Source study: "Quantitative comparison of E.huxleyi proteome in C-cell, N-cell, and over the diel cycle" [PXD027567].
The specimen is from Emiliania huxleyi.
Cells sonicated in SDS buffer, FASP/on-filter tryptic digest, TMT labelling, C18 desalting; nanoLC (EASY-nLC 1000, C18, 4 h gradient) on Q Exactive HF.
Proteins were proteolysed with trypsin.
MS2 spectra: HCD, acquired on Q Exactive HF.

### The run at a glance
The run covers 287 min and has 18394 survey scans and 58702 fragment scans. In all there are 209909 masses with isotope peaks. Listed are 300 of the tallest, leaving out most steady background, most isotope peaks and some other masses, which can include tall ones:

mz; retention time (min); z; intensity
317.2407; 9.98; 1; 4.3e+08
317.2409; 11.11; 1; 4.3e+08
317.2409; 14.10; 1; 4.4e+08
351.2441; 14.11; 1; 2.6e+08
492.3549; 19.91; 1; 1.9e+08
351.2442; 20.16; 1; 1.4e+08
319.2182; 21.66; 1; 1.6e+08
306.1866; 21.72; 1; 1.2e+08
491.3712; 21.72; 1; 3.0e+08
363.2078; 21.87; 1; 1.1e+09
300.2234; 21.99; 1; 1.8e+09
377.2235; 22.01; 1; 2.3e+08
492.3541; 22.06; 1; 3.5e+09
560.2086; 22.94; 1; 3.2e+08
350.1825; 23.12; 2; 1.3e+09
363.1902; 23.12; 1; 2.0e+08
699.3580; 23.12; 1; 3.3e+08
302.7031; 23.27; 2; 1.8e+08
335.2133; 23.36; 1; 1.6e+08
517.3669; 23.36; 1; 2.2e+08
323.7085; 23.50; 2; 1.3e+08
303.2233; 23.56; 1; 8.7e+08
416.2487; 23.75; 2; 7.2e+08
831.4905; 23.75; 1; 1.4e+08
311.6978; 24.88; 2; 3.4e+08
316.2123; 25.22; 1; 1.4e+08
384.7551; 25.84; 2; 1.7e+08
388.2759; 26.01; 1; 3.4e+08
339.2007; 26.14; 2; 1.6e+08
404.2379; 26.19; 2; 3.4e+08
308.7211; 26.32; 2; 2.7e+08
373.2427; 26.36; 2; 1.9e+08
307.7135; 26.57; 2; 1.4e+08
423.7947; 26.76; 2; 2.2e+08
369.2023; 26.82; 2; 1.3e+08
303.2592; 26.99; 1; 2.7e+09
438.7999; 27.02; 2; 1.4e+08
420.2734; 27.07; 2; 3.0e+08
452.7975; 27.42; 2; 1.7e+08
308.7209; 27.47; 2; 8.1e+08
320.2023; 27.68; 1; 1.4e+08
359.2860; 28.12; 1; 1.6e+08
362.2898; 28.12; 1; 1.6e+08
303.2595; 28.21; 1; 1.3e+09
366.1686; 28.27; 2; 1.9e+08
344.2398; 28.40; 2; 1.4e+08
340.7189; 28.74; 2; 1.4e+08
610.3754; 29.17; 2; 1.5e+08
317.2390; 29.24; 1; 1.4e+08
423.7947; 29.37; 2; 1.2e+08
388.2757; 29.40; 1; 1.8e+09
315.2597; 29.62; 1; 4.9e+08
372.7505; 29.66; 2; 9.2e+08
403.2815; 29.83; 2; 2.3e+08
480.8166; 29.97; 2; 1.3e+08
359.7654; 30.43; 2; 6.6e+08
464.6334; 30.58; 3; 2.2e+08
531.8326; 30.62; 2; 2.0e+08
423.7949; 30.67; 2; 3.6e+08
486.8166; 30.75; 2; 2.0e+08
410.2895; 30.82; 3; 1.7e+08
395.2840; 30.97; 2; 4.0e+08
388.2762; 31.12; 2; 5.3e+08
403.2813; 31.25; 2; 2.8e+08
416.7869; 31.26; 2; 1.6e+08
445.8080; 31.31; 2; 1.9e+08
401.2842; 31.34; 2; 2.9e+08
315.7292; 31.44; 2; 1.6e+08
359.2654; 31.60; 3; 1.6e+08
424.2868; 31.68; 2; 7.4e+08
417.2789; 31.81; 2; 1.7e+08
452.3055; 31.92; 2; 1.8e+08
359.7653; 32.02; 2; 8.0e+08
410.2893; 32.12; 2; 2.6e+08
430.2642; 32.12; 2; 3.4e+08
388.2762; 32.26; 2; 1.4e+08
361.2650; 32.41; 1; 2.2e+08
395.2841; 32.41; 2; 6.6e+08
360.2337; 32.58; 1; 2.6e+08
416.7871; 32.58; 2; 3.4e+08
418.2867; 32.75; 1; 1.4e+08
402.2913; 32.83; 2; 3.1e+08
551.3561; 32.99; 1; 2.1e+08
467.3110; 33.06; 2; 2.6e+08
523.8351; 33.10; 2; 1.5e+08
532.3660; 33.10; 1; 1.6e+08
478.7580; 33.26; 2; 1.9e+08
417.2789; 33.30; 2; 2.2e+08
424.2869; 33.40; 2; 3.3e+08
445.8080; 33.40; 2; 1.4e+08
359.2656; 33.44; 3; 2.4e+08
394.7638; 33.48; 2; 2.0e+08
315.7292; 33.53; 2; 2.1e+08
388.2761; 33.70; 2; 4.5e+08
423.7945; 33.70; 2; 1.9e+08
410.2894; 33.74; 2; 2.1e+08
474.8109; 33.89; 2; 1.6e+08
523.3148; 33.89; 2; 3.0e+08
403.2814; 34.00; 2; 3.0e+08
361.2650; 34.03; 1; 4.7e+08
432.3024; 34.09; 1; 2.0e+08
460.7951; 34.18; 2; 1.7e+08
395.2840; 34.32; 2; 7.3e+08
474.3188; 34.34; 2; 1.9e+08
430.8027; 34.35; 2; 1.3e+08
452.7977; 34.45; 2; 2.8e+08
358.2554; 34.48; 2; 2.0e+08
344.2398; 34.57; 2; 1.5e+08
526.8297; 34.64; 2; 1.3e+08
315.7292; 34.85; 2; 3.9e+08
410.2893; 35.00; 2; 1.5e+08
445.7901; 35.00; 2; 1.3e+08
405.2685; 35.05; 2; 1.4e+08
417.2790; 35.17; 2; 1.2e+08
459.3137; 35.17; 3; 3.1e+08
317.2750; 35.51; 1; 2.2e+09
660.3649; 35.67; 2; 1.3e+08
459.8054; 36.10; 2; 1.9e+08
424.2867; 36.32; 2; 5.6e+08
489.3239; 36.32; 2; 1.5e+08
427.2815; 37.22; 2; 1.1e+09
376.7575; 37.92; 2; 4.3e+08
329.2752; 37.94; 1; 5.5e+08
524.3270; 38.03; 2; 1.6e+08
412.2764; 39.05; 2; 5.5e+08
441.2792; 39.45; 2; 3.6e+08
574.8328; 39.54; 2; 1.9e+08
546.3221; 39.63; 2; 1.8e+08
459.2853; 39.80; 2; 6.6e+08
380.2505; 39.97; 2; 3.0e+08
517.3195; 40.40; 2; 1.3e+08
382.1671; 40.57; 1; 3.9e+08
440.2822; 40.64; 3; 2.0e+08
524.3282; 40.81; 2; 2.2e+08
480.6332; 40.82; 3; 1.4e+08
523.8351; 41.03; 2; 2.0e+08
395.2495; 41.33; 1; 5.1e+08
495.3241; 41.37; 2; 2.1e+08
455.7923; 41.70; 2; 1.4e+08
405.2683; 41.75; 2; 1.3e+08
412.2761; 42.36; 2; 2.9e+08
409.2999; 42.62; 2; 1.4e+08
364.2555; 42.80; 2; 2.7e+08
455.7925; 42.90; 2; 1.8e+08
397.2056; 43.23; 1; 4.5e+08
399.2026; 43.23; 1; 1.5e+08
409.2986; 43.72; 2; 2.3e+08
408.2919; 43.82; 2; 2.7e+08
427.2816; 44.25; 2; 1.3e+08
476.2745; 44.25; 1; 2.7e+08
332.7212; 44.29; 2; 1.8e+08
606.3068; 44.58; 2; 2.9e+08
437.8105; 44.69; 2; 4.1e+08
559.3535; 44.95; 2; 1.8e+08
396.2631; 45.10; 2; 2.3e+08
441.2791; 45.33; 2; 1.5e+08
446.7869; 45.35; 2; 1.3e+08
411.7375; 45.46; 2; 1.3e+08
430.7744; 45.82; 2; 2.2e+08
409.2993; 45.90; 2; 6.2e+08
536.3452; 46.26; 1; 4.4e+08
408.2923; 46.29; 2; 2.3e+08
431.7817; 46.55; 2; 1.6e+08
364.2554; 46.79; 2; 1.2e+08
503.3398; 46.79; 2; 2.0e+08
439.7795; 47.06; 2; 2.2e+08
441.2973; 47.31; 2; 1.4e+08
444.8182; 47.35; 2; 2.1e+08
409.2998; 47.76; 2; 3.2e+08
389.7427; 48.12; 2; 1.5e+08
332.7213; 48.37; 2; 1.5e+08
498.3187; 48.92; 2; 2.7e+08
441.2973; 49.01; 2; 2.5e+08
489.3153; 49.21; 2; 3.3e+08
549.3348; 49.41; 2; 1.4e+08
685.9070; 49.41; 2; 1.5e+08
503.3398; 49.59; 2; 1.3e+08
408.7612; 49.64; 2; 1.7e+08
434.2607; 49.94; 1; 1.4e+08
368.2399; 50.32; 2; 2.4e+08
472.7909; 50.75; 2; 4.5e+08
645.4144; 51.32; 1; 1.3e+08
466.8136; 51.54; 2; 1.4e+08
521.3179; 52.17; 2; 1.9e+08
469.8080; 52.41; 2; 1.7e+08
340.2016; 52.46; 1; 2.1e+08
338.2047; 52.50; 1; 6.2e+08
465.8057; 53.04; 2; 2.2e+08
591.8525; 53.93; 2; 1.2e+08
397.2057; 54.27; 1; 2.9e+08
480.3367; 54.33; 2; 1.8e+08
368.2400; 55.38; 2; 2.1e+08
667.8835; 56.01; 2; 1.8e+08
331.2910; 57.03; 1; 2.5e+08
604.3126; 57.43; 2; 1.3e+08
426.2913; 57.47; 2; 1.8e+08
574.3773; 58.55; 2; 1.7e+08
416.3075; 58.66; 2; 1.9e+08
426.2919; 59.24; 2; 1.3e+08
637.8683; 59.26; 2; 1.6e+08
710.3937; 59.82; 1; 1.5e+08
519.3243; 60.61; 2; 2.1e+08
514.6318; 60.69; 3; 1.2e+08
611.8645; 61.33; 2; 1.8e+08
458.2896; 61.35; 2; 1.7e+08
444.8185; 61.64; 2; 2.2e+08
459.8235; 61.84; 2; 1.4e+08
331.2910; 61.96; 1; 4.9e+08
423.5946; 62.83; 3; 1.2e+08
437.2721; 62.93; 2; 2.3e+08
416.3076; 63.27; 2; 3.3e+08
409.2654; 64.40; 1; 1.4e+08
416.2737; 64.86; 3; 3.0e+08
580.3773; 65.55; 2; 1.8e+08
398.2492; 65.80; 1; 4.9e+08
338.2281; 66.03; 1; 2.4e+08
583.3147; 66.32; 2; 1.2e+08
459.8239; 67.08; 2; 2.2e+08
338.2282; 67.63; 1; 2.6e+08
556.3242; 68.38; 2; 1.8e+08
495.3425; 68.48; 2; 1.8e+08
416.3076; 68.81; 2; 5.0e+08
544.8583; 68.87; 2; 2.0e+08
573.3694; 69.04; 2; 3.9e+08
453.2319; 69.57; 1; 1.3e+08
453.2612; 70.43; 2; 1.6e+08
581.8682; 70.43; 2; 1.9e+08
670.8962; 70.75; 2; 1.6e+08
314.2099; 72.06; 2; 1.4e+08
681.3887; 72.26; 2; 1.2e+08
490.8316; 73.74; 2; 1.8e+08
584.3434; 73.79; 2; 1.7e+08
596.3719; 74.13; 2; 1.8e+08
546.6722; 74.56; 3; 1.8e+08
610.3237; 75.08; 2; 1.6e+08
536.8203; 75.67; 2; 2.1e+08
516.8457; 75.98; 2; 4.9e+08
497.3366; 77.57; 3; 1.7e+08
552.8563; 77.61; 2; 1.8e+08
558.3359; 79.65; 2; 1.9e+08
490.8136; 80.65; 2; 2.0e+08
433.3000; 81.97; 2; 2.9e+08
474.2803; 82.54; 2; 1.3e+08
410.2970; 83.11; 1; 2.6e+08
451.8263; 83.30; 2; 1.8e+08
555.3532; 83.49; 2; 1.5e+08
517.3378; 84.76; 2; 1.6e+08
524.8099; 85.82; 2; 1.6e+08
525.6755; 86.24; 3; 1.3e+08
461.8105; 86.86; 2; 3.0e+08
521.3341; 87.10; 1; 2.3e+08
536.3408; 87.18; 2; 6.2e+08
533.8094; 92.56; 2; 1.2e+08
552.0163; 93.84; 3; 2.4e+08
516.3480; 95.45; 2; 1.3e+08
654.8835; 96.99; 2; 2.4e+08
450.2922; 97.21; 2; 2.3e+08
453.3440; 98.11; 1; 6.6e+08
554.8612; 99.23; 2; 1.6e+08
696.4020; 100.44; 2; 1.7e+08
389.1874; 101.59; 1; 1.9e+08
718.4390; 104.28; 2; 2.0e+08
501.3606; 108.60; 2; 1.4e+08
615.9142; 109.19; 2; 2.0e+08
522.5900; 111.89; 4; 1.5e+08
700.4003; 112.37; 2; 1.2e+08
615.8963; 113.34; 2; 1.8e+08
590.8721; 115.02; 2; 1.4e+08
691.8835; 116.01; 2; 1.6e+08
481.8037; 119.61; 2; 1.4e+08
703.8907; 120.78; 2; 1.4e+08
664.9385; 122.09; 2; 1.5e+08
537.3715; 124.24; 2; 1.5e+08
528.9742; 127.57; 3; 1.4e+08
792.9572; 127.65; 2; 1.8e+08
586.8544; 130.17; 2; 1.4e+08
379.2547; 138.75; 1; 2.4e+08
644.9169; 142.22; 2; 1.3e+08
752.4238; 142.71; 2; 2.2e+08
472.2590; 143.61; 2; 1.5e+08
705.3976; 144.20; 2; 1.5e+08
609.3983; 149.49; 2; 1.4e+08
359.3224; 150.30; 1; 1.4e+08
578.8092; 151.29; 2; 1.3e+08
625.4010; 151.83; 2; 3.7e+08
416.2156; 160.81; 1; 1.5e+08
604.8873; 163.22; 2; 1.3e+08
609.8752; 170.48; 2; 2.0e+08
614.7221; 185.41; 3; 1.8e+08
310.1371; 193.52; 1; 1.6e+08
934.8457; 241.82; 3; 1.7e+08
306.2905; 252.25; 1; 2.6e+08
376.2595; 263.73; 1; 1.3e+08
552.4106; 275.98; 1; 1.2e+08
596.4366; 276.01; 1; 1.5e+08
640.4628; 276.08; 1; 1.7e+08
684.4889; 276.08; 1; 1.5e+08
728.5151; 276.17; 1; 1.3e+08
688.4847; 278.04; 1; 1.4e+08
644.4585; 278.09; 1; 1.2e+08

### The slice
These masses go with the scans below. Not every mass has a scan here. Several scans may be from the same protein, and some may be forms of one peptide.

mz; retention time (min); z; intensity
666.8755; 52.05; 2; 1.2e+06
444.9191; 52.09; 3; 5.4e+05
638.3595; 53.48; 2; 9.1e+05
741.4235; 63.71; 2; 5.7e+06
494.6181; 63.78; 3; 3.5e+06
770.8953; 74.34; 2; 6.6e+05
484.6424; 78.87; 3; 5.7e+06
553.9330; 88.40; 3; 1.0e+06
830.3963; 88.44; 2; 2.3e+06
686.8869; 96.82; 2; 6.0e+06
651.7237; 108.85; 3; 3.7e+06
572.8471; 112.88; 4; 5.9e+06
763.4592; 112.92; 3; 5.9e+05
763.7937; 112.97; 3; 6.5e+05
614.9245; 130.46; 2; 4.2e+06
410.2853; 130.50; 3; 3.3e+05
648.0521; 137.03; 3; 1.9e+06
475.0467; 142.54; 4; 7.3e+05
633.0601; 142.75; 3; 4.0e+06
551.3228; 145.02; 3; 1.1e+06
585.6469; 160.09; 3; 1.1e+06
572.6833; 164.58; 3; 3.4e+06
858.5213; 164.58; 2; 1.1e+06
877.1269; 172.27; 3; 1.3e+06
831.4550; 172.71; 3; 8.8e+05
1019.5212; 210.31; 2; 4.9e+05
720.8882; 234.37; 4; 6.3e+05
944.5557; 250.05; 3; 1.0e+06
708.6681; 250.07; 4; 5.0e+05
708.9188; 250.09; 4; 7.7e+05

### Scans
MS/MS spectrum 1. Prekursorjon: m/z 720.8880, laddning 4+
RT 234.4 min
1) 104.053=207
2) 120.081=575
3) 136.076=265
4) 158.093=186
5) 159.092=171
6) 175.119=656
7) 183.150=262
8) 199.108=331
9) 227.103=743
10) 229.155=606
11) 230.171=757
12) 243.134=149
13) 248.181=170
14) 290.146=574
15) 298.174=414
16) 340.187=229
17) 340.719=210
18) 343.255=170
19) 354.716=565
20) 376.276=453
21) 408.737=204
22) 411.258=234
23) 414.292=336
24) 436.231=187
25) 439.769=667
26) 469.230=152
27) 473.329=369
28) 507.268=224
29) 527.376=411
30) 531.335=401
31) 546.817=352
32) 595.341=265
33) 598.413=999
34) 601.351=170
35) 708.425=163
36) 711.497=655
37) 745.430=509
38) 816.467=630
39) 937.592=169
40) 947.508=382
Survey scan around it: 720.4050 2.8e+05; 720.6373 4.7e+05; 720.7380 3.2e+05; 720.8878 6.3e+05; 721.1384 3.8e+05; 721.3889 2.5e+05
Possible identities:
#1 (tmt)-TSLVDAMLQSAQAISGSIDK(tmt)DDR via the M+1 peak	0.90
Protein: Putative mitochondrial elongation factor (EMIHUDRAFT_453823, R1CQF0)
Fragment ions: 104.053 (immonium M), 158.093 (y1-NH3), 175.119 (y1), 230.171 (intact tag), 290.146 (y2), 531.335 (b3), 745.430 (b5), 816.467 (b6), 947.508 (b7)

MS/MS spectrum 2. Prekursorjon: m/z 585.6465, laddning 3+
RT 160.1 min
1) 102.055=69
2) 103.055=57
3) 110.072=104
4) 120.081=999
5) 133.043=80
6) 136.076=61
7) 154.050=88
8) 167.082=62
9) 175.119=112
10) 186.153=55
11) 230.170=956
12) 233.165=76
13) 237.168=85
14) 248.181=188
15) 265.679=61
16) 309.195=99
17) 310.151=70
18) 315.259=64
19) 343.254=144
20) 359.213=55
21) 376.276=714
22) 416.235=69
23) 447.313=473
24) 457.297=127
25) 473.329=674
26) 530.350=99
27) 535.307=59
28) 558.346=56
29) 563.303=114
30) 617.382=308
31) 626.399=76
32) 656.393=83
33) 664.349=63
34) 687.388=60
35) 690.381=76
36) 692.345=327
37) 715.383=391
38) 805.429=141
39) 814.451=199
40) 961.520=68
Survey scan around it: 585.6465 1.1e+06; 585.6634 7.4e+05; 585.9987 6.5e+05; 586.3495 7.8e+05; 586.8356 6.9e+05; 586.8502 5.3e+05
Possible identities:
#1 (tmt)-EGFELM(ox)IGC(cam)PK(tmt)	0.98
Protein: Putative mitochondrial elongation factor (EMIHUDRAFT_453823, R1CQF0)
Fragment ions: 102.055 (immonium E), 120.081 (immonium F), 133.043 (immonium C(cam)), 230.170 (intact tag), 237.168 (y2++), 359.213 (b1), 376.276 (y1), 416.235 (b2), 473.329 (y2), 535.307 (a3), 563.303 (b3), 664.349 (a4), 690.381 (y4), 692.345 (b4), 805.429 (b5)

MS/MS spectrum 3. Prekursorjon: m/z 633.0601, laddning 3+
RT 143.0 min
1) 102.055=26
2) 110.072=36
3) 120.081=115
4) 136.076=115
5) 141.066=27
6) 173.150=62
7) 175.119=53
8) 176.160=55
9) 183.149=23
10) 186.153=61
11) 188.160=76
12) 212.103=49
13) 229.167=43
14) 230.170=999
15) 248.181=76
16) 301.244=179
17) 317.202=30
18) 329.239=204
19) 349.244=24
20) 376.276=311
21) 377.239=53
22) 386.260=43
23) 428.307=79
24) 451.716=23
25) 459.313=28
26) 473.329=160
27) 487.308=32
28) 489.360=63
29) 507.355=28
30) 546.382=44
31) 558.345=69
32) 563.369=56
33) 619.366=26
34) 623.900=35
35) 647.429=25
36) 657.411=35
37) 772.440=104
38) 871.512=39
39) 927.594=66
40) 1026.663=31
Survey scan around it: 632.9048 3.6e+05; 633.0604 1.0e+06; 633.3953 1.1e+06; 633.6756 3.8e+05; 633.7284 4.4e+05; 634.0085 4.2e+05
Possible identities:
#1 (tmt)-VGTAVDVVGLAGRPK(tmt)	0.99
Protein: 26S proteasome non-ATPase regulatory subunit 2 homolog (EMIHUDRAFT_464026, R1EFA9)
Fragment ions: 230.170 (intact tag), 301.244 (a1), 329.239 (b1), 376.276 (y1), 386.260 (b2), 459.313 (a3), 473.329 (y2), 487.308 (b3), 558.345 (b4), 563.369 (y9++), 657.411 (b5), 772.440 (b6), 871.512 (b7), 927.594 (y7), 1026.663 (y8)

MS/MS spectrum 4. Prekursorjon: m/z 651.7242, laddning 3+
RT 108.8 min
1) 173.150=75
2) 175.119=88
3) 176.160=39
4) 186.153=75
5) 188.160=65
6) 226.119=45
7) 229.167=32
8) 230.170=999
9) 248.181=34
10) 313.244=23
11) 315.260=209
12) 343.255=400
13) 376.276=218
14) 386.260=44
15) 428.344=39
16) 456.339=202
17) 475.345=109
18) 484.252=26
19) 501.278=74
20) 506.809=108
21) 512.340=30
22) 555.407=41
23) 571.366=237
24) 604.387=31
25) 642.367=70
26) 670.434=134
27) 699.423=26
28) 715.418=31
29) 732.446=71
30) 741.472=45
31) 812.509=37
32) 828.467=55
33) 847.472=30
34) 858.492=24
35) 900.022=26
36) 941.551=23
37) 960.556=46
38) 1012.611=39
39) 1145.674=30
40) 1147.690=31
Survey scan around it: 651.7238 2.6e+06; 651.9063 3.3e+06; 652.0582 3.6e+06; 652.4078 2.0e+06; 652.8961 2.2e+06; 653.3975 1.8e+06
Possible identities:
#1 (tmt)-LLVDAAEGPK(tmt)PQTR	0.99
Protein: Putative mitochondrial elongation factor (EMIHUDRAFT_453823, R1CQF0)
Fragment ions: 175.119 (y1), 230.170 (intact tag), 315.260 (a1), 343.255 (b1), 428.344 (a2), 456.339 (b2), 484.252 (y4-NH3), 501.278 (y4), 506.809 (y7++), 512.340 (int GPK(tmt)), 555.407 (b3), 642.367 (y10++), 670.434 (b4), 741.472 (b5), 812.509 (b6), 941.551 (b7), 1012.611 (y7)

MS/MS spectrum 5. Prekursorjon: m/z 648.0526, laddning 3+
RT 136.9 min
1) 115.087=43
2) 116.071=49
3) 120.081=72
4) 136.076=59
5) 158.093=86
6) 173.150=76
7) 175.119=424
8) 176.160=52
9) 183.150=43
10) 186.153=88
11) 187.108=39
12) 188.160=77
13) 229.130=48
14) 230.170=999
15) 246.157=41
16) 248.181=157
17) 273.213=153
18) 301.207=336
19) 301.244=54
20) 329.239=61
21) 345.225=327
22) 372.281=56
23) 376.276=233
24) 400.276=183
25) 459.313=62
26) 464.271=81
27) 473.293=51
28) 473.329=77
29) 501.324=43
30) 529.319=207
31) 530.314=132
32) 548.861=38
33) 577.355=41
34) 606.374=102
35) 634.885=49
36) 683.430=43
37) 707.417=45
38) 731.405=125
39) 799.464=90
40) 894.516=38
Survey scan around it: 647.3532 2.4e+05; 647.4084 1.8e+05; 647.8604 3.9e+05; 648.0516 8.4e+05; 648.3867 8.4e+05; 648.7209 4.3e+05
Possible identities:
#1 (tmt)-AVEPLK(tmt)DGLTDVAR	0.99
Protein: Uncharacterized protein (EMIHUDRAFT_240405, R1D8K9)
Fragment ions: 158.093 (y1-NH3), 175.119 (y1), 229.130 (y2-NH3), 230.170 (intact tag), 246.157 (y2), 273.213 (a1), 301.207 (b1), 345.225 (y3), 372.281 (a2), 400.276 (b2), 473.293 (int K(tmt)D), 501.324 (a3), 529.319 (b3), 530.314 (int K(tmt)DG), 548.861 (b6++), 606.374 (b7++), 634.885 (b8++), 683.430 (int PLK(tmt)D), 707.417 (y11++), 731.405 (y7), 799.464 (b11++)

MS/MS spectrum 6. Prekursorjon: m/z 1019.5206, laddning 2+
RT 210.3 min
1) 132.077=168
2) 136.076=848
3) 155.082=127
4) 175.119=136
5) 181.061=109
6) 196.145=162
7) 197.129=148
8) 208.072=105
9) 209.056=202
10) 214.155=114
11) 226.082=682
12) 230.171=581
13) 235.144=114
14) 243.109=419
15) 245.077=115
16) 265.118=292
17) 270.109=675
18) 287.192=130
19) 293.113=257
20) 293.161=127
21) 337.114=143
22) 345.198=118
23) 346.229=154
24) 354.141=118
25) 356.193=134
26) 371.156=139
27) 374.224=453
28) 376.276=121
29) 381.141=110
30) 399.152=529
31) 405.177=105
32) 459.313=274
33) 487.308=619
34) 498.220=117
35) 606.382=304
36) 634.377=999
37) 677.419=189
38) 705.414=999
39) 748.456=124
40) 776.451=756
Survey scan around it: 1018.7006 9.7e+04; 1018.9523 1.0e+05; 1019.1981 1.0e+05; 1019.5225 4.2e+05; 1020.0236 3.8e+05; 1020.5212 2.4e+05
Possible identities:
#1 (tmt)-GSLFAAPGDEVYENQIV	0.50
Protein: Putative mitochondrial elongation factor (EMIHUDRAFT_453823, R1CQF0), if the peptide is right
Fragment ions: 136.076 (immonium Y), 155.082 (int PG), 230.171 (intact tag), 243.109 (int NQ), 245.077 (int DE), 265.118 (int YE-CO), 270.109 (int PGD), 287.192 (b1), 293.113 (int YE), 346.229 (a2), 356.193 (int NQI), 374.224 (b2), 399.152 (int PGDE), 459.313 (a3), 487.308 (b3), 498.220 (int PGDEV), 606.382 (a4), 634.377 (b4), 677.419 (a5), 705.414 (b5), 748.456 (a6), 776.451 (b6)

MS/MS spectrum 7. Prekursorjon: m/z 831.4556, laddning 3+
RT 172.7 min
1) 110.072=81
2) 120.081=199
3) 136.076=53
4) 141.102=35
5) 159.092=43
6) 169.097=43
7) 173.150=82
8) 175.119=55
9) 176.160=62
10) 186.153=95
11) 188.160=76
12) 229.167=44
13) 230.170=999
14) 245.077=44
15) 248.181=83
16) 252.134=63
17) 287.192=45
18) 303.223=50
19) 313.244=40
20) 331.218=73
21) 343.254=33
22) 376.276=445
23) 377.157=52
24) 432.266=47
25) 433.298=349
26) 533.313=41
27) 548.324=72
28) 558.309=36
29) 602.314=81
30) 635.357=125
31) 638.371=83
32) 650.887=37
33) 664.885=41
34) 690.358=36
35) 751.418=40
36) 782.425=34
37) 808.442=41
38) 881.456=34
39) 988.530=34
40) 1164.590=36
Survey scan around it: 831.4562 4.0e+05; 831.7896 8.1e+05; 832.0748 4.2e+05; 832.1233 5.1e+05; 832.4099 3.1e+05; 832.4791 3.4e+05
Possible identities:
#1 (tmt)-TTTFAGYK(tmt)PWAGDFDK(tmt)	0.99
Protein: Putative mitochondrial elongation factor (EMIHUDRAFT_453823, R1CQF0)
Fragment ions: 120.081 (immonium F), 136.076 (immonium Y), 159.092 (immonium W), 230.170 (intact tag), 303.223 (a1), 331.218 (b1), 376.276 (y1), 432.266 (b2), 533.313 (b3), 638.371 (y3), 664.885 (b8++), 751.418 (b5), 808.442 (b6), 881.456 (y6), 1164.590 (y8)

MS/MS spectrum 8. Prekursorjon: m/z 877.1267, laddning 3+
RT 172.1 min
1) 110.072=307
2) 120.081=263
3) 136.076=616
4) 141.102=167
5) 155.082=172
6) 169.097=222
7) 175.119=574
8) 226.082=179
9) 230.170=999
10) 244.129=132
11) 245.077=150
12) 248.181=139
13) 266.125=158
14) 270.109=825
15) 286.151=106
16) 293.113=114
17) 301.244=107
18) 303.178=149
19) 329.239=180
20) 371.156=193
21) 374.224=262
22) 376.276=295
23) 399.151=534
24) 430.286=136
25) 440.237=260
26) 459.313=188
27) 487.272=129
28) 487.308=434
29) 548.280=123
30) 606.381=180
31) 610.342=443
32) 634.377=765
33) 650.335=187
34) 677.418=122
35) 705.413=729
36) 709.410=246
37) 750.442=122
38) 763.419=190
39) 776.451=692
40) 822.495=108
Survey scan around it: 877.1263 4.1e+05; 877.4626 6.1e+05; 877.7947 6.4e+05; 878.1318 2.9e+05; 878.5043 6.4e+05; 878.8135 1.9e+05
Possible identities:
#1 (tmt)-GSLFAAPGDEVYENQIVGIHQR	0.99
Protein: Putative mitochondrial elongation factor (EMIHUDRAFT_453823, R1CQF0)
Fragment ions: 110.072 (immonium H), 120.081 (immonium F), 136.076 (immonium Y), 141.102 (int AP-CO), 155.082 (int PG), 169.097 (int AP), 175.119 (y1), 230.170 (intact tag), 245.077 (int DE), 266.125 (int HQ), 270.109 (int PGD), 286.151 (y2-NH3), 293.113 (int YE), 303.178 (y2), 374.224 (b2), 399.151 (int PGDE), 440.237 (y3), 459.313 (a3), 487.308 (b3), 606.381 (a4), 610.342 (y5), 634.377 (b4), 677.418 (a5), 705.413 (b5), 709.410 (y6), 776.451 (b6), 822.495 (y7)

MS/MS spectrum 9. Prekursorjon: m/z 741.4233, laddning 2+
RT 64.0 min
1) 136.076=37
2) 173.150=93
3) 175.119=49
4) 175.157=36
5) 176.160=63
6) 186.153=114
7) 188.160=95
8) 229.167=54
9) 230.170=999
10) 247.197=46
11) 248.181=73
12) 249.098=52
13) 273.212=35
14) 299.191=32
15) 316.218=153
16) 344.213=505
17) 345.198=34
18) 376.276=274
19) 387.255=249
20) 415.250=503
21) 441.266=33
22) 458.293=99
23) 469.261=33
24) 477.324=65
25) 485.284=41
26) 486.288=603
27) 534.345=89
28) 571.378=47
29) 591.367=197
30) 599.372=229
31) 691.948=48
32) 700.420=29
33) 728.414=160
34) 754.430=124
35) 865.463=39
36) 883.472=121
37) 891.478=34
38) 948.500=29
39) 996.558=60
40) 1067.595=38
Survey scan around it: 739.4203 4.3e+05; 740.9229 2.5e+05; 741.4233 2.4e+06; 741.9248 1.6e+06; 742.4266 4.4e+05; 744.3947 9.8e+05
Possible identities:
#1 (tmt)-NAAIEYGGTK(tmt)	0.99
Protein: Putative mitochondrial elongation factor (EMIHUDRAFT_453823, R1CQF0)
Fragment ions: 136.076 (immonium Y), 230.170 (intact tag), 316.218 (a1), 344.213 (b1), 376.276 (y1), 387.255 (a2), 415.250 (b2), 458.293 (a3), 469.261 (b3-NH3), 477.324 (y2), 486.288 (b3), 534.345 (y3), 571.378 (a4), 591.367 (y4), 599.372 (b4), 700.420 (a5), 728.414 (b5), 754.430 (y5), 865.463 (y6-H2O), 883.472 (y6), 891.478 (b6), 948.500 (b7), 996.558 (y7), 1067.595 (y8)

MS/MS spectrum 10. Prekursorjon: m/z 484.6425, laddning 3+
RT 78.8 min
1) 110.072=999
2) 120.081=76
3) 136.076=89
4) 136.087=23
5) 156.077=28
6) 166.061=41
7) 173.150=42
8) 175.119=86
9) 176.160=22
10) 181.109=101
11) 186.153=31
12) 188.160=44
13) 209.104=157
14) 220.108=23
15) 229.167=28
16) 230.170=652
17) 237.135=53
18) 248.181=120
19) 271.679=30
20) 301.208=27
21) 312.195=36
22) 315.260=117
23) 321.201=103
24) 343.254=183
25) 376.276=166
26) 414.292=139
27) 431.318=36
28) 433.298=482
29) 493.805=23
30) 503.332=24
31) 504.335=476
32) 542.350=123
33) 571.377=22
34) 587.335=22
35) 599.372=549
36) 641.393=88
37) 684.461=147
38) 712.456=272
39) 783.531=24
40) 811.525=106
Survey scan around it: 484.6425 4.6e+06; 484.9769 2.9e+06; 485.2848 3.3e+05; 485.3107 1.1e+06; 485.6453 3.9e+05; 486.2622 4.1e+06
Possible identities:
#1 (tmt)-IAQGLVHAGK(tmt)	0.99
Protein: 26S proteasome non-ATPase regulatory subunit 2 homolog (EMIHUDRAFT_464026, R1EFA9)
Fragment ions: 110.072 (immonium H), 181.109 (int HA-CO), 209.104 (int HA), 230.170 (intact tag), 237.135 (int VH), 315.260 (a1), 321.201 (y4++), 343.254 (b1), 376.276 (y1), 414.292 (b2), 433.298 (y2), 504.335 (y3), 542.350 (b3), 571.377 (a4), 599.372 (b4), 641.393 (y4), 684.461 (a5), 712.456 (b5), 783.531 (a6), 811.525 (b6)

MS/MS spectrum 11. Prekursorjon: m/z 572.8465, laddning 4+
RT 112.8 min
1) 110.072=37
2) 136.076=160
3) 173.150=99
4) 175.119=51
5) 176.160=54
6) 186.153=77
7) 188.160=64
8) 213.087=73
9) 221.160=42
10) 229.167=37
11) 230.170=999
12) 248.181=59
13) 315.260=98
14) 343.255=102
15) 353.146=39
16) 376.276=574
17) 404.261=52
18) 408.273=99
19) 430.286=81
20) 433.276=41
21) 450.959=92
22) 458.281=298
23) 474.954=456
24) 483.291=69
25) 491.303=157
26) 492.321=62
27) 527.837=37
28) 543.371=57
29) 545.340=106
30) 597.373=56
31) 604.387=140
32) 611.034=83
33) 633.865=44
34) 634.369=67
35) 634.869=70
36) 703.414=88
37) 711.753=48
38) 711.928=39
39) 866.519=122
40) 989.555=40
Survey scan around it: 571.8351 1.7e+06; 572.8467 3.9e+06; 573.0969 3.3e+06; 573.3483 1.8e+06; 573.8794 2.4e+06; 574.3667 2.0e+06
Possible identities:
#1 (tmt)-IDK(tmt)PAARPDYVIDK(tmt)	0.99
Protein: Putative mitochondrial elongation factor (EMIHUDRAFT_453823, R1CQF0)
Fragment ions: 136.076 (immonium Y), 213.087 (int PD), 230.170 (intact tag), 315.260 (a1), 343.255 (b1), 376.276 (y1), 404.261 (b7+++), 408.273 (b3++), 430.286 (a2), 458.281 (b2), 474.954 (b9+++), 491.303 (y2), 492.321 (b5++), 527.837 (b6++), 597.373 (b7-NH3++), 604.387 (y3), 611.034 (y12+++), 703.414 (b9-NH3++), 711.928 (b9++), 866.519 (y5)

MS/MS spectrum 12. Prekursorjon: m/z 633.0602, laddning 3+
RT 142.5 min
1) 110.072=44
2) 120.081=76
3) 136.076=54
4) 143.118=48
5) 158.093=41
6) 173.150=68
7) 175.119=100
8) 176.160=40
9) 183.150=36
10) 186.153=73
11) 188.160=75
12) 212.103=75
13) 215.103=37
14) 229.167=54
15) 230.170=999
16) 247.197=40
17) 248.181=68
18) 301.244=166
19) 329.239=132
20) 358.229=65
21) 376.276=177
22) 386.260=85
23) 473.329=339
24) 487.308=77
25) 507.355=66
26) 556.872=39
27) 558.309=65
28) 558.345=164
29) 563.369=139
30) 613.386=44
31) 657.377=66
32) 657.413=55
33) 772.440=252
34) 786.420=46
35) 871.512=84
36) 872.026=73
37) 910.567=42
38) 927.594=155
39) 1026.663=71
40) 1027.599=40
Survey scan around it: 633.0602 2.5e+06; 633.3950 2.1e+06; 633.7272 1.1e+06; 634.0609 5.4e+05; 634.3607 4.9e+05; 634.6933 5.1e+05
The same precursor as scan 3. Shared peaks include that scan's b5, b6, b7, y1, y2, y7, y8 and y9++.
Possible identities:
#1 (tmt)-VGTAVDVVGLAGRPK(tmt)	0.99
Protein: 26S proteasome non-ATPase regulatory subunit 2 homolog (EMIHUDRAFT_464026, R1EFA9)
Fragment ions: 215.103 (int VD), 230.170 (intact tag), 301.244 (a1), 329.239 (b1), 376.276 (y1), 386.260 (b2), 473.329 (y2), 487.308 (b3), 558.345 (b4), 563.369 (y9++), 657.413 (b5), 772.440 (b6), 871.512 (b7), 910.567 (y7-NH3), 927.594 (y7), 1026.663 (y8), 1027.599 (b9)

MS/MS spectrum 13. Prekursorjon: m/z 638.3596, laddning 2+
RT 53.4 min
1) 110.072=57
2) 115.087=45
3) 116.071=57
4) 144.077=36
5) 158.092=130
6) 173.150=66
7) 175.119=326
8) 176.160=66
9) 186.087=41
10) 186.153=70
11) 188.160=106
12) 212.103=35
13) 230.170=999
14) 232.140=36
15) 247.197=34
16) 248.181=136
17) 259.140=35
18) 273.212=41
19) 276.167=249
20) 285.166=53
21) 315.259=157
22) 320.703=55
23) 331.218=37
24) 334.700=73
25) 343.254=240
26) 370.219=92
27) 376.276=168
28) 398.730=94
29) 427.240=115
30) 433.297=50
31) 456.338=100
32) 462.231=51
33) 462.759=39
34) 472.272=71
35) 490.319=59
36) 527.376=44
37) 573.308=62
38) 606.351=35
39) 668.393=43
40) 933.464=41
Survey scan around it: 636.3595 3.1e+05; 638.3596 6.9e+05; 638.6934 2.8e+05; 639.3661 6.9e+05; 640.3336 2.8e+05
Possible identities:
#1 (tmt)-LIAGTEGETR	0.99
Protein: fructose-bisphosphate aldolase (J3RTC5)
Fragment ions: 158.092 (y1-NH3), 175.119 (y1), 230.170 (intact tag), 259.140 (y2-NH3), 276.167 (y2), 315.259 (a1), 343.254 (b1), 456.338 (b2), 462.231 (y4), 527.376 (b3), 933.464 (y9)

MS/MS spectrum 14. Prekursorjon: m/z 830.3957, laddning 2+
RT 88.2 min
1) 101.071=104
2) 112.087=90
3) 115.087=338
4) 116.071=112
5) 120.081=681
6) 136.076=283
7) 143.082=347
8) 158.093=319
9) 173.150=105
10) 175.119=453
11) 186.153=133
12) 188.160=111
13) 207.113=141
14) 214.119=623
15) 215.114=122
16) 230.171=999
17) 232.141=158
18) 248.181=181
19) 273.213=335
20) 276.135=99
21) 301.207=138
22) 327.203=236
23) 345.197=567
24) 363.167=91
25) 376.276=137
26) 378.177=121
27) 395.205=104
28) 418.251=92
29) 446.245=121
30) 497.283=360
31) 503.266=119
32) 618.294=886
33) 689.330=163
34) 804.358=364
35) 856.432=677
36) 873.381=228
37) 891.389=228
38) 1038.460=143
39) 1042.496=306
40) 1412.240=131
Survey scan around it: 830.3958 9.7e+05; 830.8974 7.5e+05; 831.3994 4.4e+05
Possible identities:
#1 (tmt)-DTGDADSFQVYGR	0.99
Protein: Putative mitochondrial elongation factor (EMIHUDRAFT_453823, R1CQF0)
Fragment ions: 101.071 (immonium Q), 112.087 (immonium R-NH3), 120.081 (immonium F), 136.076 (immonium Y), 158.093 (y1-NH3), 175.119 (y1), 215.114 (y2-NH3), 230.171 (intact tag), 232.141 (y2), 276.135 (int FQ), 345.197 (b1), 363.167 (int SFQ), 378.177 (y3-NH3), 395.205 (y3), 418.251 (a2), 446.245 (b2), 503.266 (b3), 618.294 (b4), 689.330 (b5), 804.358 (b6), 856.432 (y7), 873.381 (b7-H2O), 891.389 (b7), 1038.460 (b8), 1042.496 (y9)

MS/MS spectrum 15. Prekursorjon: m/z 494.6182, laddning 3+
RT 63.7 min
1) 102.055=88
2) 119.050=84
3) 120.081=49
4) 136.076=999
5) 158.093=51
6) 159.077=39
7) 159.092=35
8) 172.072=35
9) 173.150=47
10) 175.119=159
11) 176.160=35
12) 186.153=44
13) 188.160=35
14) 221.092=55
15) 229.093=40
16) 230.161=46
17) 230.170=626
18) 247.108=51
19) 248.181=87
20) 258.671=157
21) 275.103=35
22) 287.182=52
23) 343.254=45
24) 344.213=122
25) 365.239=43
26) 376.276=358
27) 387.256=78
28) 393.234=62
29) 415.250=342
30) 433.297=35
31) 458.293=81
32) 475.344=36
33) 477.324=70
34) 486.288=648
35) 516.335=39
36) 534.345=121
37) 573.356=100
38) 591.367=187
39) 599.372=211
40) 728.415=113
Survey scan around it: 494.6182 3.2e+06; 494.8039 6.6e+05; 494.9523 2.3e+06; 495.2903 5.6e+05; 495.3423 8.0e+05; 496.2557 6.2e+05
Same neutral mass as scan 9, in a different charge state and at about the same time. The peaks in common include scan 9's b2, b3, b4, b5, y1, y2, y3 and y4.
Possible identities:
#1 (tmt)-NAAIEYGGTK(tmt)	0.99
Protein: Putative mitochondrial elongation factor (EMIHUDRAFT_453823, R1CQF0)
Fragment ions: 102.055 (immonium E), 136.076 (immonium Y), 159.077 (int GT), 221.092 (int YG), 230.161 (y2-H2O++), 230.170 (intact tag), 258.671 (y3-H2O++), 287.182 (y4-H2O++), 344.213 (b1), 376.276 (y1), 387.256 (a2), 415.250 (b2), 458.293 (a3), 477.324 (y2), 486.288 (b3), 516.335 (y3-H2O), 534.345 (y3), 573.356 (y4-H2O), 591.367 (y4), 599.372 (b4), 728.415 (b5)

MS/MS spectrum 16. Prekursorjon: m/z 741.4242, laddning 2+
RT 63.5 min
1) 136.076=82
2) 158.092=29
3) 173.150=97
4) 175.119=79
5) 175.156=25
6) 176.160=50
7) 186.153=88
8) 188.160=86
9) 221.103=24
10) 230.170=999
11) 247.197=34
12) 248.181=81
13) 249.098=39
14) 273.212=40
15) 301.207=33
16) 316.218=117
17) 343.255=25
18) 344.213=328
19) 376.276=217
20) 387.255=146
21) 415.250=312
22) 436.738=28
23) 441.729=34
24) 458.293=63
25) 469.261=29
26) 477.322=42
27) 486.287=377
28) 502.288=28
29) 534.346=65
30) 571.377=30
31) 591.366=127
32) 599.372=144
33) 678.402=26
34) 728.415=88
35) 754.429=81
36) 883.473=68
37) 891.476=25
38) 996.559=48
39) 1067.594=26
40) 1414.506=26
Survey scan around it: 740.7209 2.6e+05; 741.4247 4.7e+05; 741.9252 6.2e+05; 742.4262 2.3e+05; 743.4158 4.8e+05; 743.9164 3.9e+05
Same neutral mass as scan 15, at another charge and at about the same time. The peaks in common include scan 15's b2, b3, b4, b5, y1, y2, y3 and y4.
Possible identities:
#1 (tmt)-NAAIEYGGTK(tmt)	0.99
Protein: Putative mitochondrial elongation factor (EMIHUDRAFT_453823, R1CQF0)
Fragment ions: 136.076 (immonium Y), 230.170 (intact tag), 316.218 (a1), 344.213 (b1), 376.276 (y1), 387.255 (a2), 415.250 (b2), 458.293 (a3), 469.261 (b3-NH3), 477.322 (y2), 486.287 (b3), 534.346 (y3), 571.377 (a4), 591.366 (y4), 599.372 (b4), 728.415 (b5), 754.429 (y5), 883.473 (y6), 891.476 (b6), 996.559 (y7), 1067.594 (y8)

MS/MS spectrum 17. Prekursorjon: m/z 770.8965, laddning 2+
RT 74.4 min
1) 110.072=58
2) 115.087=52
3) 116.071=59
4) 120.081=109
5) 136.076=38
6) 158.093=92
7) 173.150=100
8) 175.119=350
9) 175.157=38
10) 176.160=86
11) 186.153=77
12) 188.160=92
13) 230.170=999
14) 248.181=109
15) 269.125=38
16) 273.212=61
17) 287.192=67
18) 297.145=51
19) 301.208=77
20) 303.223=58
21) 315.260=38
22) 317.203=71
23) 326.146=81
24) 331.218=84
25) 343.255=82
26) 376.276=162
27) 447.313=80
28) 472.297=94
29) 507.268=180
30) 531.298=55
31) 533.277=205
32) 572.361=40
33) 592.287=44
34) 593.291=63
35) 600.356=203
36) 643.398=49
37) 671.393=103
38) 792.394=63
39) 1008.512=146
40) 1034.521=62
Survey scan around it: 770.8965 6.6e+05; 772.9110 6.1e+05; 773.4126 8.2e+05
Possible identities:
#1 (tmt)-TSDGTTLEFGQR	0.90
Protein: Uncharacterized protein (EMIHUDRAFT_240405, R1D8K9)
Fragment ions: 120.081 (immonium F), 158.093 (y1-NH3), 175.119 (y1), 230.170 (intact tag), 303.223 (a1), 331.218 (b1), 507.268 (y4), 533.277 (b3), 792.394 (b6), 1008.512 (y9), 1034.521 (b8)

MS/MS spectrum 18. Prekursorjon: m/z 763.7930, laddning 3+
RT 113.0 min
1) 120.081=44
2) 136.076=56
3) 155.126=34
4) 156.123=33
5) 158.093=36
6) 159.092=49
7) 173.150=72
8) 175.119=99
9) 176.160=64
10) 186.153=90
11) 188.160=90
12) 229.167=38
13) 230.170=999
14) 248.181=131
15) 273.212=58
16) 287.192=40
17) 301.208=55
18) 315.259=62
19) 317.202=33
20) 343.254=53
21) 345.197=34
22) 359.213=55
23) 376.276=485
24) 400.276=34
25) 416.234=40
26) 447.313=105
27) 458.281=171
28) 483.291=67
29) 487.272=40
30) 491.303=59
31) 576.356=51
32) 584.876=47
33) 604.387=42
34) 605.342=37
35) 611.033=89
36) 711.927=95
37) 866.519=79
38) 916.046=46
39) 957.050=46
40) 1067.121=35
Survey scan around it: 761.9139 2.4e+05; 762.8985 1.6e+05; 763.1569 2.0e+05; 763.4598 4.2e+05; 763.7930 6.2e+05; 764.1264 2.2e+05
Possible identities:
#1 (tmt)-IDK(tmt)PAARPDYVIDK(tmt) via the M+1 peak	0.90
Protein: Putative mitochondrial elongation factor (EMIHUDRAFT_453823, R1CQF0)
Fragment ions: 136.076 (immonium Y), 230.170 (intact tag), 315.259 (a1), 343.254 (b1), 376.276 (y1), 458.281 (b2), 491.303 (y2), 604.387 (y3), 611.033 (y12+++), 711.927 (b9++), 866.519 (y5), 916.046 (y12++), 957.050 (b13++)

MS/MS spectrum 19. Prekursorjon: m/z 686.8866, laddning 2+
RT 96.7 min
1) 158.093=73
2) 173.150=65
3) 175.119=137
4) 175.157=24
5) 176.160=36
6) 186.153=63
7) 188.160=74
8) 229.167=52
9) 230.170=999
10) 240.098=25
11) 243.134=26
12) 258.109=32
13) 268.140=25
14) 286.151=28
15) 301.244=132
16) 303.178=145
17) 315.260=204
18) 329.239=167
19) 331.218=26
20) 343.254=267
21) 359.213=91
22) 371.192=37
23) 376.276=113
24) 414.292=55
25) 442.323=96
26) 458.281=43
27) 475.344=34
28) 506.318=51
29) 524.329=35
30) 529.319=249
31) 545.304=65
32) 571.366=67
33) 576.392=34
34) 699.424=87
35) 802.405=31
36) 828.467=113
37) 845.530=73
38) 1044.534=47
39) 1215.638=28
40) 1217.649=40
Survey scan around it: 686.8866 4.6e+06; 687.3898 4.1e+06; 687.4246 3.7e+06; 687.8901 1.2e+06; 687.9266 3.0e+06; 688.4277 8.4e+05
Possible identities:
#1 (tmt)-VIEQEIEGAR	0.99
Protein: Putative mitochondrial elongation factor (EMIHUDRAFT_453823, R1CQF0)
Fragment ions: 158.093 (y1-NH3), 175.119 (y1), 230.170 (intact tag), 240.098 (int EGA-H2O), 258.109 (int EGA), 286.151 (y3-NH3), 301.244 (a1), 303.178 (y3), 329.239 (b1), 371.192 (int IEQ), 442.323 (b2), 545.304 (y5), 571.366 (b3), 699.424 (b4), 802.405 (y7), 828.467 (b5), 1044.534 (y9)

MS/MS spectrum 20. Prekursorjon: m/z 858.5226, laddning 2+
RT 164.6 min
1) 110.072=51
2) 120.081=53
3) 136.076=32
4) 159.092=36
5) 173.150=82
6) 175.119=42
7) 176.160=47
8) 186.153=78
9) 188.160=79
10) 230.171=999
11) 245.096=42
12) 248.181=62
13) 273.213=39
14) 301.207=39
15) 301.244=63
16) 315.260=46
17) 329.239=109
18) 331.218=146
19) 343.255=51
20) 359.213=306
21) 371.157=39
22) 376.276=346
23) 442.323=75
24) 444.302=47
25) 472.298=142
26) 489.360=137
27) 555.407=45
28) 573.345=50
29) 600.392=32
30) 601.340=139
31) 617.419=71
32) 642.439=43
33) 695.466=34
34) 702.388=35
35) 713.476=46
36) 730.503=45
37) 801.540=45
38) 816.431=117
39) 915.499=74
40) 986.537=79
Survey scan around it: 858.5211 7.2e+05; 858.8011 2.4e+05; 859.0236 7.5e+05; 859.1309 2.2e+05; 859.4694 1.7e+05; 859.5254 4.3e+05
Possible identities:
#1 (tmt)-ELETNVALQLK(tmt)	0.99
Protein: Putative mitochondrial elongation factor (EMIHUDRAFT_453823, R1CQF0)
Fragment ions: 230.171 (intact tag), 331.218 (a1), 359.213 (b1), 376.276 (y1), 444.302 (a2), 472.298 (b2), 489.360 (y2), 573.345 (a3), 600.392 (y3-NH3), 601.340 (b3), 617.419 (y3), 702.388 (b4), 713.476 (y4-NH3), 730.503 (y4), 801.540 (y5), 816.431 (b5), 915.499 (b6), 986.537 (b7)

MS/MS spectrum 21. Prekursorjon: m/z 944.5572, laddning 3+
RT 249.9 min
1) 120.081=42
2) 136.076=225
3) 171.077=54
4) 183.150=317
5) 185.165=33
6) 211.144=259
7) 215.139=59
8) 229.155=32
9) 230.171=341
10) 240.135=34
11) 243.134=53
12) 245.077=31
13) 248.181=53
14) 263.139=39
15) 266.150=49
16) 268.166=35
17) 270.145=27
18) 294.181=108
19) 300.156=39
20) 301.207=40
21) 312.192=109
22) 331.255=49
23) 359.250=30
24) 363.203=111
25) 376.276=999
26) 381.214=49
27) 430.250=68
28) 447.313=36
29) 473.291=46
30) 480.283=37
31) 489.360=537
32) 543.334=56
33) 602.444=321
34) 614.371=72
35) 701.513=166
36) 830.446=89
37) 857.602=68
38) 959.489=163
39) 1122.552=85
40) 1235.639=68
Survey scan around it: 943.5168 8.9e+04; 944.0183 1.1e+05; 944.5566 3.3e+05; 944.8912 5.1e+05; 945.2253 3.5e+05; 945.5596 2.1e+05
Possible identities:
#1 (tmt)-AELATDEYLPLTSVLEGVVILK(tmt)	0.99
Protein: 26S proteasome non-ATPase regulatory subunit 2 homolog (EMIHUDRAFT_464026, R1EFA9)
Fragment ions: 136.076 (immonium Y), 183.150 (int LP-CO), 211.144 (int LP), 215.139 (int LT), 230.171 (intact tag), 243.134 (int EL), 245.077 (int DE), 294.181 (int PLT-H2O), 300.156 (int LEG), 301.207 (b1), 312.192 (int PLT), 359.250 (y1-NH3), 376.276 (y1), 430.250 (b2), 489.360 (y2), 543.334 (b3), 602.444 (y3), 614.371 (b4), 701.513 (y4), 830.446 (b6), 857.602 (y6), 959.489 (b7), 1122.552 (b8), 1235.639 (b9)

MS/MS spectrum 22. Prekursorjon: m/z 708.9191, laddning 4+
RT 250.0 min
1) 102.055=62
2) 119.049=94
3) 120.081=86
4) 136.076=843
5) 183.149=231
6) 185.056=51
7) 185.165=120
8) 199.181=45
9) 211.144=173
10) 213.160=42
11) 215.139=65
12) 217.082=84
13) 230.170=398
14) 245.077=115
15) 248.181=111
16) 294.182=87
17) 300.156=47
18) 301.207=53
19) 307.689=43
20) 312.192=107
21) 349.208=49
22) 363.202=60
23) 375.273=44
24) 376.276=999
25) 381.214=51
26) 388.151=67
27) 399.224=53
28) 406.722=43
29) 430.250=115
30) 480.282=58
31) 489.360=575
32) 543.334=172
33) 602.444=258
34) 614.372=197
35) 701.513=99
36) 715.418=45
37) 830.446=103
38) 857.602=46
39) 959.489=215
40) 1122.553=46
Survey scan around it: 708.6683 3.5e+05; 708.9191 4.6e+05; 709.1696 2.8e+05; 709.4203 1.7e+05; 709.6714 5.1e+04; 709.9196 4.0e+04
Possible identities:
#1 (tmt)-AELATDEYLPLTSVLEGVVILK(tmt) via the M+1 peak	0.99
Protein: 26S proteasome non-ATPase regulatory subunit 2 homolog (EMIHUDRAFT_464026, R1EFA9)
Fragment ions: 102.055 (immonium E), 136.076 (immonium Y), 183.149 (int LP-CO), 185.165 (int VL-CO), 211.144 (int LP), 213.160 (int VL), 215.139 (int LT), 217.082 (int TD), 230.170 (intact tag), 245.077 (int DE), 294.182 (int PLT-H2O), 300.156 (int LEG), 301.207 (b1), 312.192 (int PLT), 376.276 (y1), 399.224 (int PLTS), 430.250 (b2), 489.360 (y2), 543.334 (b3), 602.444 (y3), 614.372 (b4), 701.513 (y4), 715.418 (b5), 830.446 (b6), 857.602 (y6), 959.489 (b7), 1122.553 (b8)

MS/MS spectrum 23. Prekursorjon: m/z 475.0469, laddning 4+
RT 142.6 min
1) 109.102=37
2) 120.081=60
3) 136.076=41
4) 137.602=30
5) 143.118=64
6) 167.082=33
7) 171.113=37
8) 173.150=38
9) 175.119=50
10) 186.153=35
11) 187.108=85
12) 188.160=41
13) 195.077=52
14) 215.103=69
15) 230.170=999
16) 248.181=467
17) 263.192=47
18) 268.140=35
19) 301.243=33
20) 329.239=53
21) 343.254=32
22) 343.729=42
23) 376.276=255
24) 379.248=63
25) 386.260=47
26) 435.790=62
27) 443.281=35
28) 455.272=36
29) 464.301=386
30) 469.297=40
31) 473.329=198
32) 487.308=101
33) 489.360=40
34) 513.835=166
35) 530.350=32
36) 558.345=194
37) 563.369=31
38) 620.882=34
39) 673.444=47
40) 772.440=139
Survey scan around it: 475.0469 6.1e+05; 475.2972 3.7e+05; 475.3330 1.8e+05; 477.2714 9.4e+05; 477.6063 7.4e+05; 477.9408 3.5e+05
Same neutral mass as scan 3, in a different charge state and at about the same time. Shared peaks include that scan's b1, b2, b3, b4, b6, y1, y2 and y9++.
Possible identities:
#1 (tmt)-VGTAVDVVGLAGRPK(tmt)	0.98
Protein: 26S proteasome non-ATPase regulatory subunit 2 homolog (EMIHUDRAFT_464026, R1EFA9)
Fragment ions: 143.118 (int AV-CO), 171.113 (int AV), 187.108 (int VD-CO), 215.103 (int VD), 230.170 (intact tag), 301.243 (a1), 329.239 (b1), 343.729 (y4++), 376.276 (y1), 379.248 (y5++), 386.260 (b2), 435.790 (y6++), 464.301 (y7++), 469.297 (b3-H2O), 473.329 (y2), 487.308 (b3), 513.835 (y8++), 530.350 (a4), 558.345 (b4), 563.369 (y9++), 620.882 (y10++), 772.440 (b6)

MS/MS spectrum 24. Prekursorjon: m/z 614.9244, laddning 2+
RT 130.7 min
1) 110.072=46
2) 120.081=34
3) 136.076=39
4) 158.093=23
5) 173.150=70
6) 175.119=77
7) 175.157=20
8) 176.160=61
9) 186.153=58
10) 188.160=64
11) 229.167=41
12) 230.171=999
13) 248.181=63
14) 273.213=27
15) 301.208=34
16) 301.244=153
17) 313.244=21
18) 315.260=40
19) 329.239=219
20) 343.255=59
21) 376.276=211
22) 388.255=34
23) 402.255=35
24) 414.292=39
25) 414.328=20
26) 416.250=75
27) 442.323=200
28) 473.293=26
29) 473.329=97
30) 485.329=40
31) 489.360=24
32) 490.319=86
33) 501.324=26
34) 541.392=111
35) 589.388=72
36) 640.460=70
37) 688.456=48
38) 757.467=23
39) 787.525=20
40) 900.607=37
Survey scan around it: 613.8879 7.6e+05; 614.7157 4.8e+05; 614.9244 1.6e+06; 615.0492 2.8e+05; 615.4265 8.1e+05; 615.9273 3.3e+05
Possible identities:
#1 (tmt)-VLVVVNK(tmt)	0.99
Protein: Putative mitochondrial elongation factor (EMIHUDRAFT_453823, R1CQF0)
Fragment ions: 230.171 (intact tag), 301.244 (a1), 329.239 (b1), 376.276 (y1), 414.328 (a2), 442.323 (b2), 473.293 (y2-NH3), 490.319 (y2), 541.392 (b3), 589.388 (y3), 640.460 (b4), 688.456 (y4), 787.525 (y5), 900.607 (y6)

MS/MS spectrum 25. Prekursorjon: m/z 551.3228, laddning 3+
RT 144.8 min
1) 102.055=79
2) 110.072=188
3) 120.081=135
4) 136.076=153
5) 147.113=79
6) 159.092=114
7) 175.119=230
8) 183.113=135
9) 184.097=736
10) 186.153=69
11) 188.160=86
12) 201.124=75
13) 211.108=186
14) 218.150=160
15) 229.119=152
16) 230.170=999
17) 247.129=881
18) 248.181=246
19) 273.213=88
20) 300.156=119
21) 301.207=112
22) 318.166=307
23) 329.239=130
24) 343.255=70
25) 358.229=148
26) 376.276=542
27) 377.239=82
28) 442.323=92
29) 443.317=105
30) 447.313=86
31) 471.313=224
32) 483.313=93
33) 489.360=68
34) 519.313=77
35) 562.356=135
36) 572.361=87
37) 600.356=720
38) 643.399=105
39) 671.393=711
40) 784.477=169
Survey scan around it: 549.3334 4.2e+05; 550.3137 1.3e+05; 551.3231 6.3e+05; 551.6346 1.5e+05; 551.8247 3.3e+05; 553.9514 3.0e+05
Possible identities: not identified

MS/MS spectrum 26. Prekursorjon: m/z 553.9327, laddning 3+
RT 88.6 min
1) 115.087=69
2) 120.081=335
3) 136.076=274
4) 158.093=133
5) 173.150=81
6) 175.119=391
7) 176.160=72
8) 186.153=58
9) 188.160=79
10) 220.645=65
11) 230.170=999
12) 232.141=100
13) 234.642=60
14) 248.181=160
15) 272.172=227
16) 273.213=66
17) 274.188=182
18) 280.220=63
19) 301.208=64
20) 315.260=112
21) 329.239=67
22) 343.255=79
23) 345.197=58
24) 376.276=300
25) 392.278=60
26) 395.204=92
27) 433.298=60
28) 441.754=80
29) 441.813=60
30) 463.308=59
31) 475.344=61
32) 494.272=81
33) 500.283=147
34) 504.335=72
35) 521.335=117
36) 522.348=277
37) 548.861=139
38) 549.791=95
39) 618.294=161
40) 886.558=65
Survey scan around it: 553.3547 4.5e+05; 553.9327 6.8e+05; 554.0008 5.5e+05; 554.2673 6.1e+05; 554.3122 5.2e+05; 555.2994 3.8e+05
The same neutral mass as scan 14, at another charge and at about the same time. The peaks in common include scan 14's b1, b4, y1, y2 and y3.
Possible identities:
#1 (tmt)-DTGDADSFQVYGR	0.99
Protein: Putative mitochondrial elongation factor (EMIHUDRAFT_453823, R1CQF0)
Fragment ions: 120.081 (immonium F), 136.076 (immonium Y), 158.093 (y1-NH3), 175.119 (y1), 230.170 (intact tag), 232.141 (y2), 345.197 (b1), 395.204 (y3), 494.272 (y4), 618.294 (b4)

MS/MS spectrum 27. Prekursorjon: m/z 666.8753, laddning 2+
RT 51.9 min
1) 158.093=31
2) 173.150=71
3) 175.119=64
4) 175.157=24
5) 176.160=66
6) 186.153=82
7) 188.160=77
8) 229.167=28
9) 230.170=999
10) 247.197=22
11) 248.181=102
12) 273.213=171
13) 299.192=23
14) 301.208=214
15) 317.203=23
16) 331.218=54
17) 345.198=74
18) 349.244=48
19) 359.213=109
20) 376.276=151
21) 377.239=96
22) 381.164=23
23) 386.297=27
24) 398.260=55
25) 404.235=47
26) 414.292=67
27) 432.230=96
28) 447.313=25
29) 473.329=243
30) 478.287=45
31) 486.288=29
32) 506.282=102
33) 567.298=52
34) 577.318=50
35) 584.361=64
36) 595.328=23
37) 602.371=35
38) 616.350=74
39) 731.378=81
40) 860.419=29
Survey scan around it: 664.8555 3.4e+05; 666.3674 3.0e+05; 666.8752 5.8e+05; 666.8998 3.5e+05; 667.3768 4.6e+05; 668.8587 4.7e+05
Possible identities:
#1 (tmt)-ALSDDEPK(tmt)	0.99
Protein: Uncharacterized protein (EMIHUDRAFT_240405, R1D8K9)
Fragment ions: 230.170 (intact tag), 273.213 (a1), 301.208 (b1), 376.276 (y1), 386.297 (a2), 414.292 (b2), 473.329 (y2), 584.361 (y3-H2O), 602.371 (y3), 616.350 (b4), 731.378 (b5), 860.419 (b6)

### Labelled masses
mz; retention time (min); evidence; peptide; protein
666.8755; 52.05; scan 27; (tmt)-ALSDDEPK(tmt); Uncharacterized protein (R1D8K9)
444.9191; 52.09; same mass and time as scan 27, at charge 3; (tmt)-ALSDDEPK(tmt); Uncharacterized protein (R1D8K9)
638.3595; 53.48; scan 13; (tmt)-LIAGTEGETR; fructose-bisphosphate aldolase (J3RTC5)
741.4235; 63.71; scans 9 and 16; (tmt)-NAAIEYGGTK(tmt); Putative mitochondrial elongation factor (R1CQF0)
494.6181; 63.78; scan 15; (tmt)-NAAIEYGGTK(tmt); Putative mitochondrial elongation factor (R1CQF0)
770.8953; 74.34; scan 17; (tmt)-TSDGTTLEFGQR; Uncharacterized protein (R1D8K9)
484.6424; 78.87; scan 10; (tmt)-IAQGLVHAGK(tmt); 26S proteasome non-ATPase regulatory subunit 2 homolog (R1EFA9)
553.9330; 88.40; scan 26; (tmt)-DTGDADSFQVYGR; Putative mitochondrial elongation factor (R1CQF0)
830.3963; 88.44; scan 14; (tmt)-DTGDADSFQVYGR; Putative mitochondrial elongation factor (R1CQF0)
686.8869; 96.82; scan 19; (tmt)-VIEQEIEGAR; Putative mitochondrial elongation factor (R1CQF0)
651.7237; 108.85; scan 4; (tmt)-LLVDAAEGPK(tmt)PQTR; Putative mitochondrial elongation factor (R1CQF0)
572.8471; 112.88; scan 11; (tmt)-IDK(tmt)PAARPDYVIDK(tmt); Putative mitochondrial elongation factor (R1CQF0)
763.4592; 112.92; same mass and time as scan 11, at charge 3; (tmt)-IDK(tmt)PAARPDYVIDK(tmt); Putative mitochondrial elongation factor (R1CQF0)
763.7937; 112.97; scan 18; (tmt)-IDK(tmt)PAARPDYVIDK(tmt) via the M+1 peak; Putative mitochondrial elongation factor (R1CQF0)
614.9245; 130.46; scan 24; (tmt)-VLVVVNK(tmt); Putative mitochondrial elongation factor (R1CQF0)
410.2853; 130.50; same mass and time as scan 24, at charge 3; (tmt)-VLVVVNK(tmt); Putative mitochondrial elongation factor (R1CQF0)
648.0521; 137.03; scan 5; (tmt)-AVEPLK(tmt)DGLTDVAR; Uncharacterized protein (R1D8K9)
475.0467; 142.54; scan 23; (tmt)-VGTAVDVVGLAGRPK(tmt); 26S proteasome non-ATPase regulatory subunit 2 homolog (R1EFA9)
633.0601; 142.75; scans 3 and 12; (tmt)-VGTAVDVVGLAGRPK(tmt); 26S proteasome non-ATPase regulatory subunit 2 homolog (R1EFA9)
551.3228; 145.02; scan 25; unassigned; -
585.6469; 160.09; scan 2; (tmt)-EGFELM(ox)IGC(cam)PK(tmt); Putative mitochondrial elongation factor (R1CQF0)
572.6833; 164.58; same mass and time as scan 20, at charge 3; (tmt)-ELETNVALQLK(tmt); Putative mitochondrial elongation factor (R1CQF0)
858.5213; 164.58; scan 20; (tmt)-ELETNVALQLK(tmt); Putative mitochondrial elongation factor (R1CQF0)
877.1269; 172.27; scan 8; (tmt)-GSLFAAPGDEVYENQIVGIHQR; Putative mitochondrial elongation factor (R1CQF0)
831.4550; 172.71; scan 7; (tmt)-TTTFAGYK(tmt)PWAGDFDK(tmt); Putative mitochondrial elongation factor (R1CQF0)
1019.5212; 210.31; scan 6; (tmt)-GSLFAAPGDEVYENQIV (only a guess); Putative mitochondrial elongation factor (R1CQF0), if the peptide is right
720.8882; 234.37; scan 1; (tmt)-TSLVDAMLQSAQAISGSIDK(tmt)DDR via the M+1 peak; Putative mitochondrial elongation factor (R1CQF0)
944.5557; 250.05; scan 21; (tmt)-AELATDEYLPLTSVLEGVVILK(tmt); 26S proteasome non-ATPase regulatory subunit 2 homolog (R1EFA9)
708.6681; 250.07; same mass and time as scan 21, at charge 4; (tmt)-AELATDEYLPLTSVLEGVVILK(tmt); 26S proteasome non-ATPase regulatory subunit 2 homolog (R1EFA9)
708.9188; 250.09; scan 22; (tmt)-AELATDEYLPLTSVLEGVVILK(tmt) via the M+1 peak; 26S proteasome non-ATPase regulatory subunit 2 homolog (R1EFA9)

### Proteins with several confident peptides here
- Scans 1, 2, 4, 7, 8, 9, 11, 14, 15, 16, 18, 19, 20, 24 and 26: 11 peptides of Putative mitochondrial elongation factor (EMIHUDRAFT_453823, R1CQF0). These scans cover residues 15-37, 56-65, 93-106, 115-135, 262-285, 300-320, 391-406 and 432-453 of its 507 residues. Scan 6 may belong here too.
- Scans 3, 10, 12, 21, 22 and 23: 3 peptides of 26S proteasome non-ATPase regulatory subunit 2 homolog (EMIHUDRAFT_464026, R1EFA9). These scans cover residues 849-858, 929-943 and 963-984 of its 992 residues.
- Scans 5, 17 and 27: 3 peptides of Uncharacterized protein (EMIHUDRAFT_240405, R1D8K9). These scans cover residues 36-43, 78-91 and 135-146 of its 168 residues.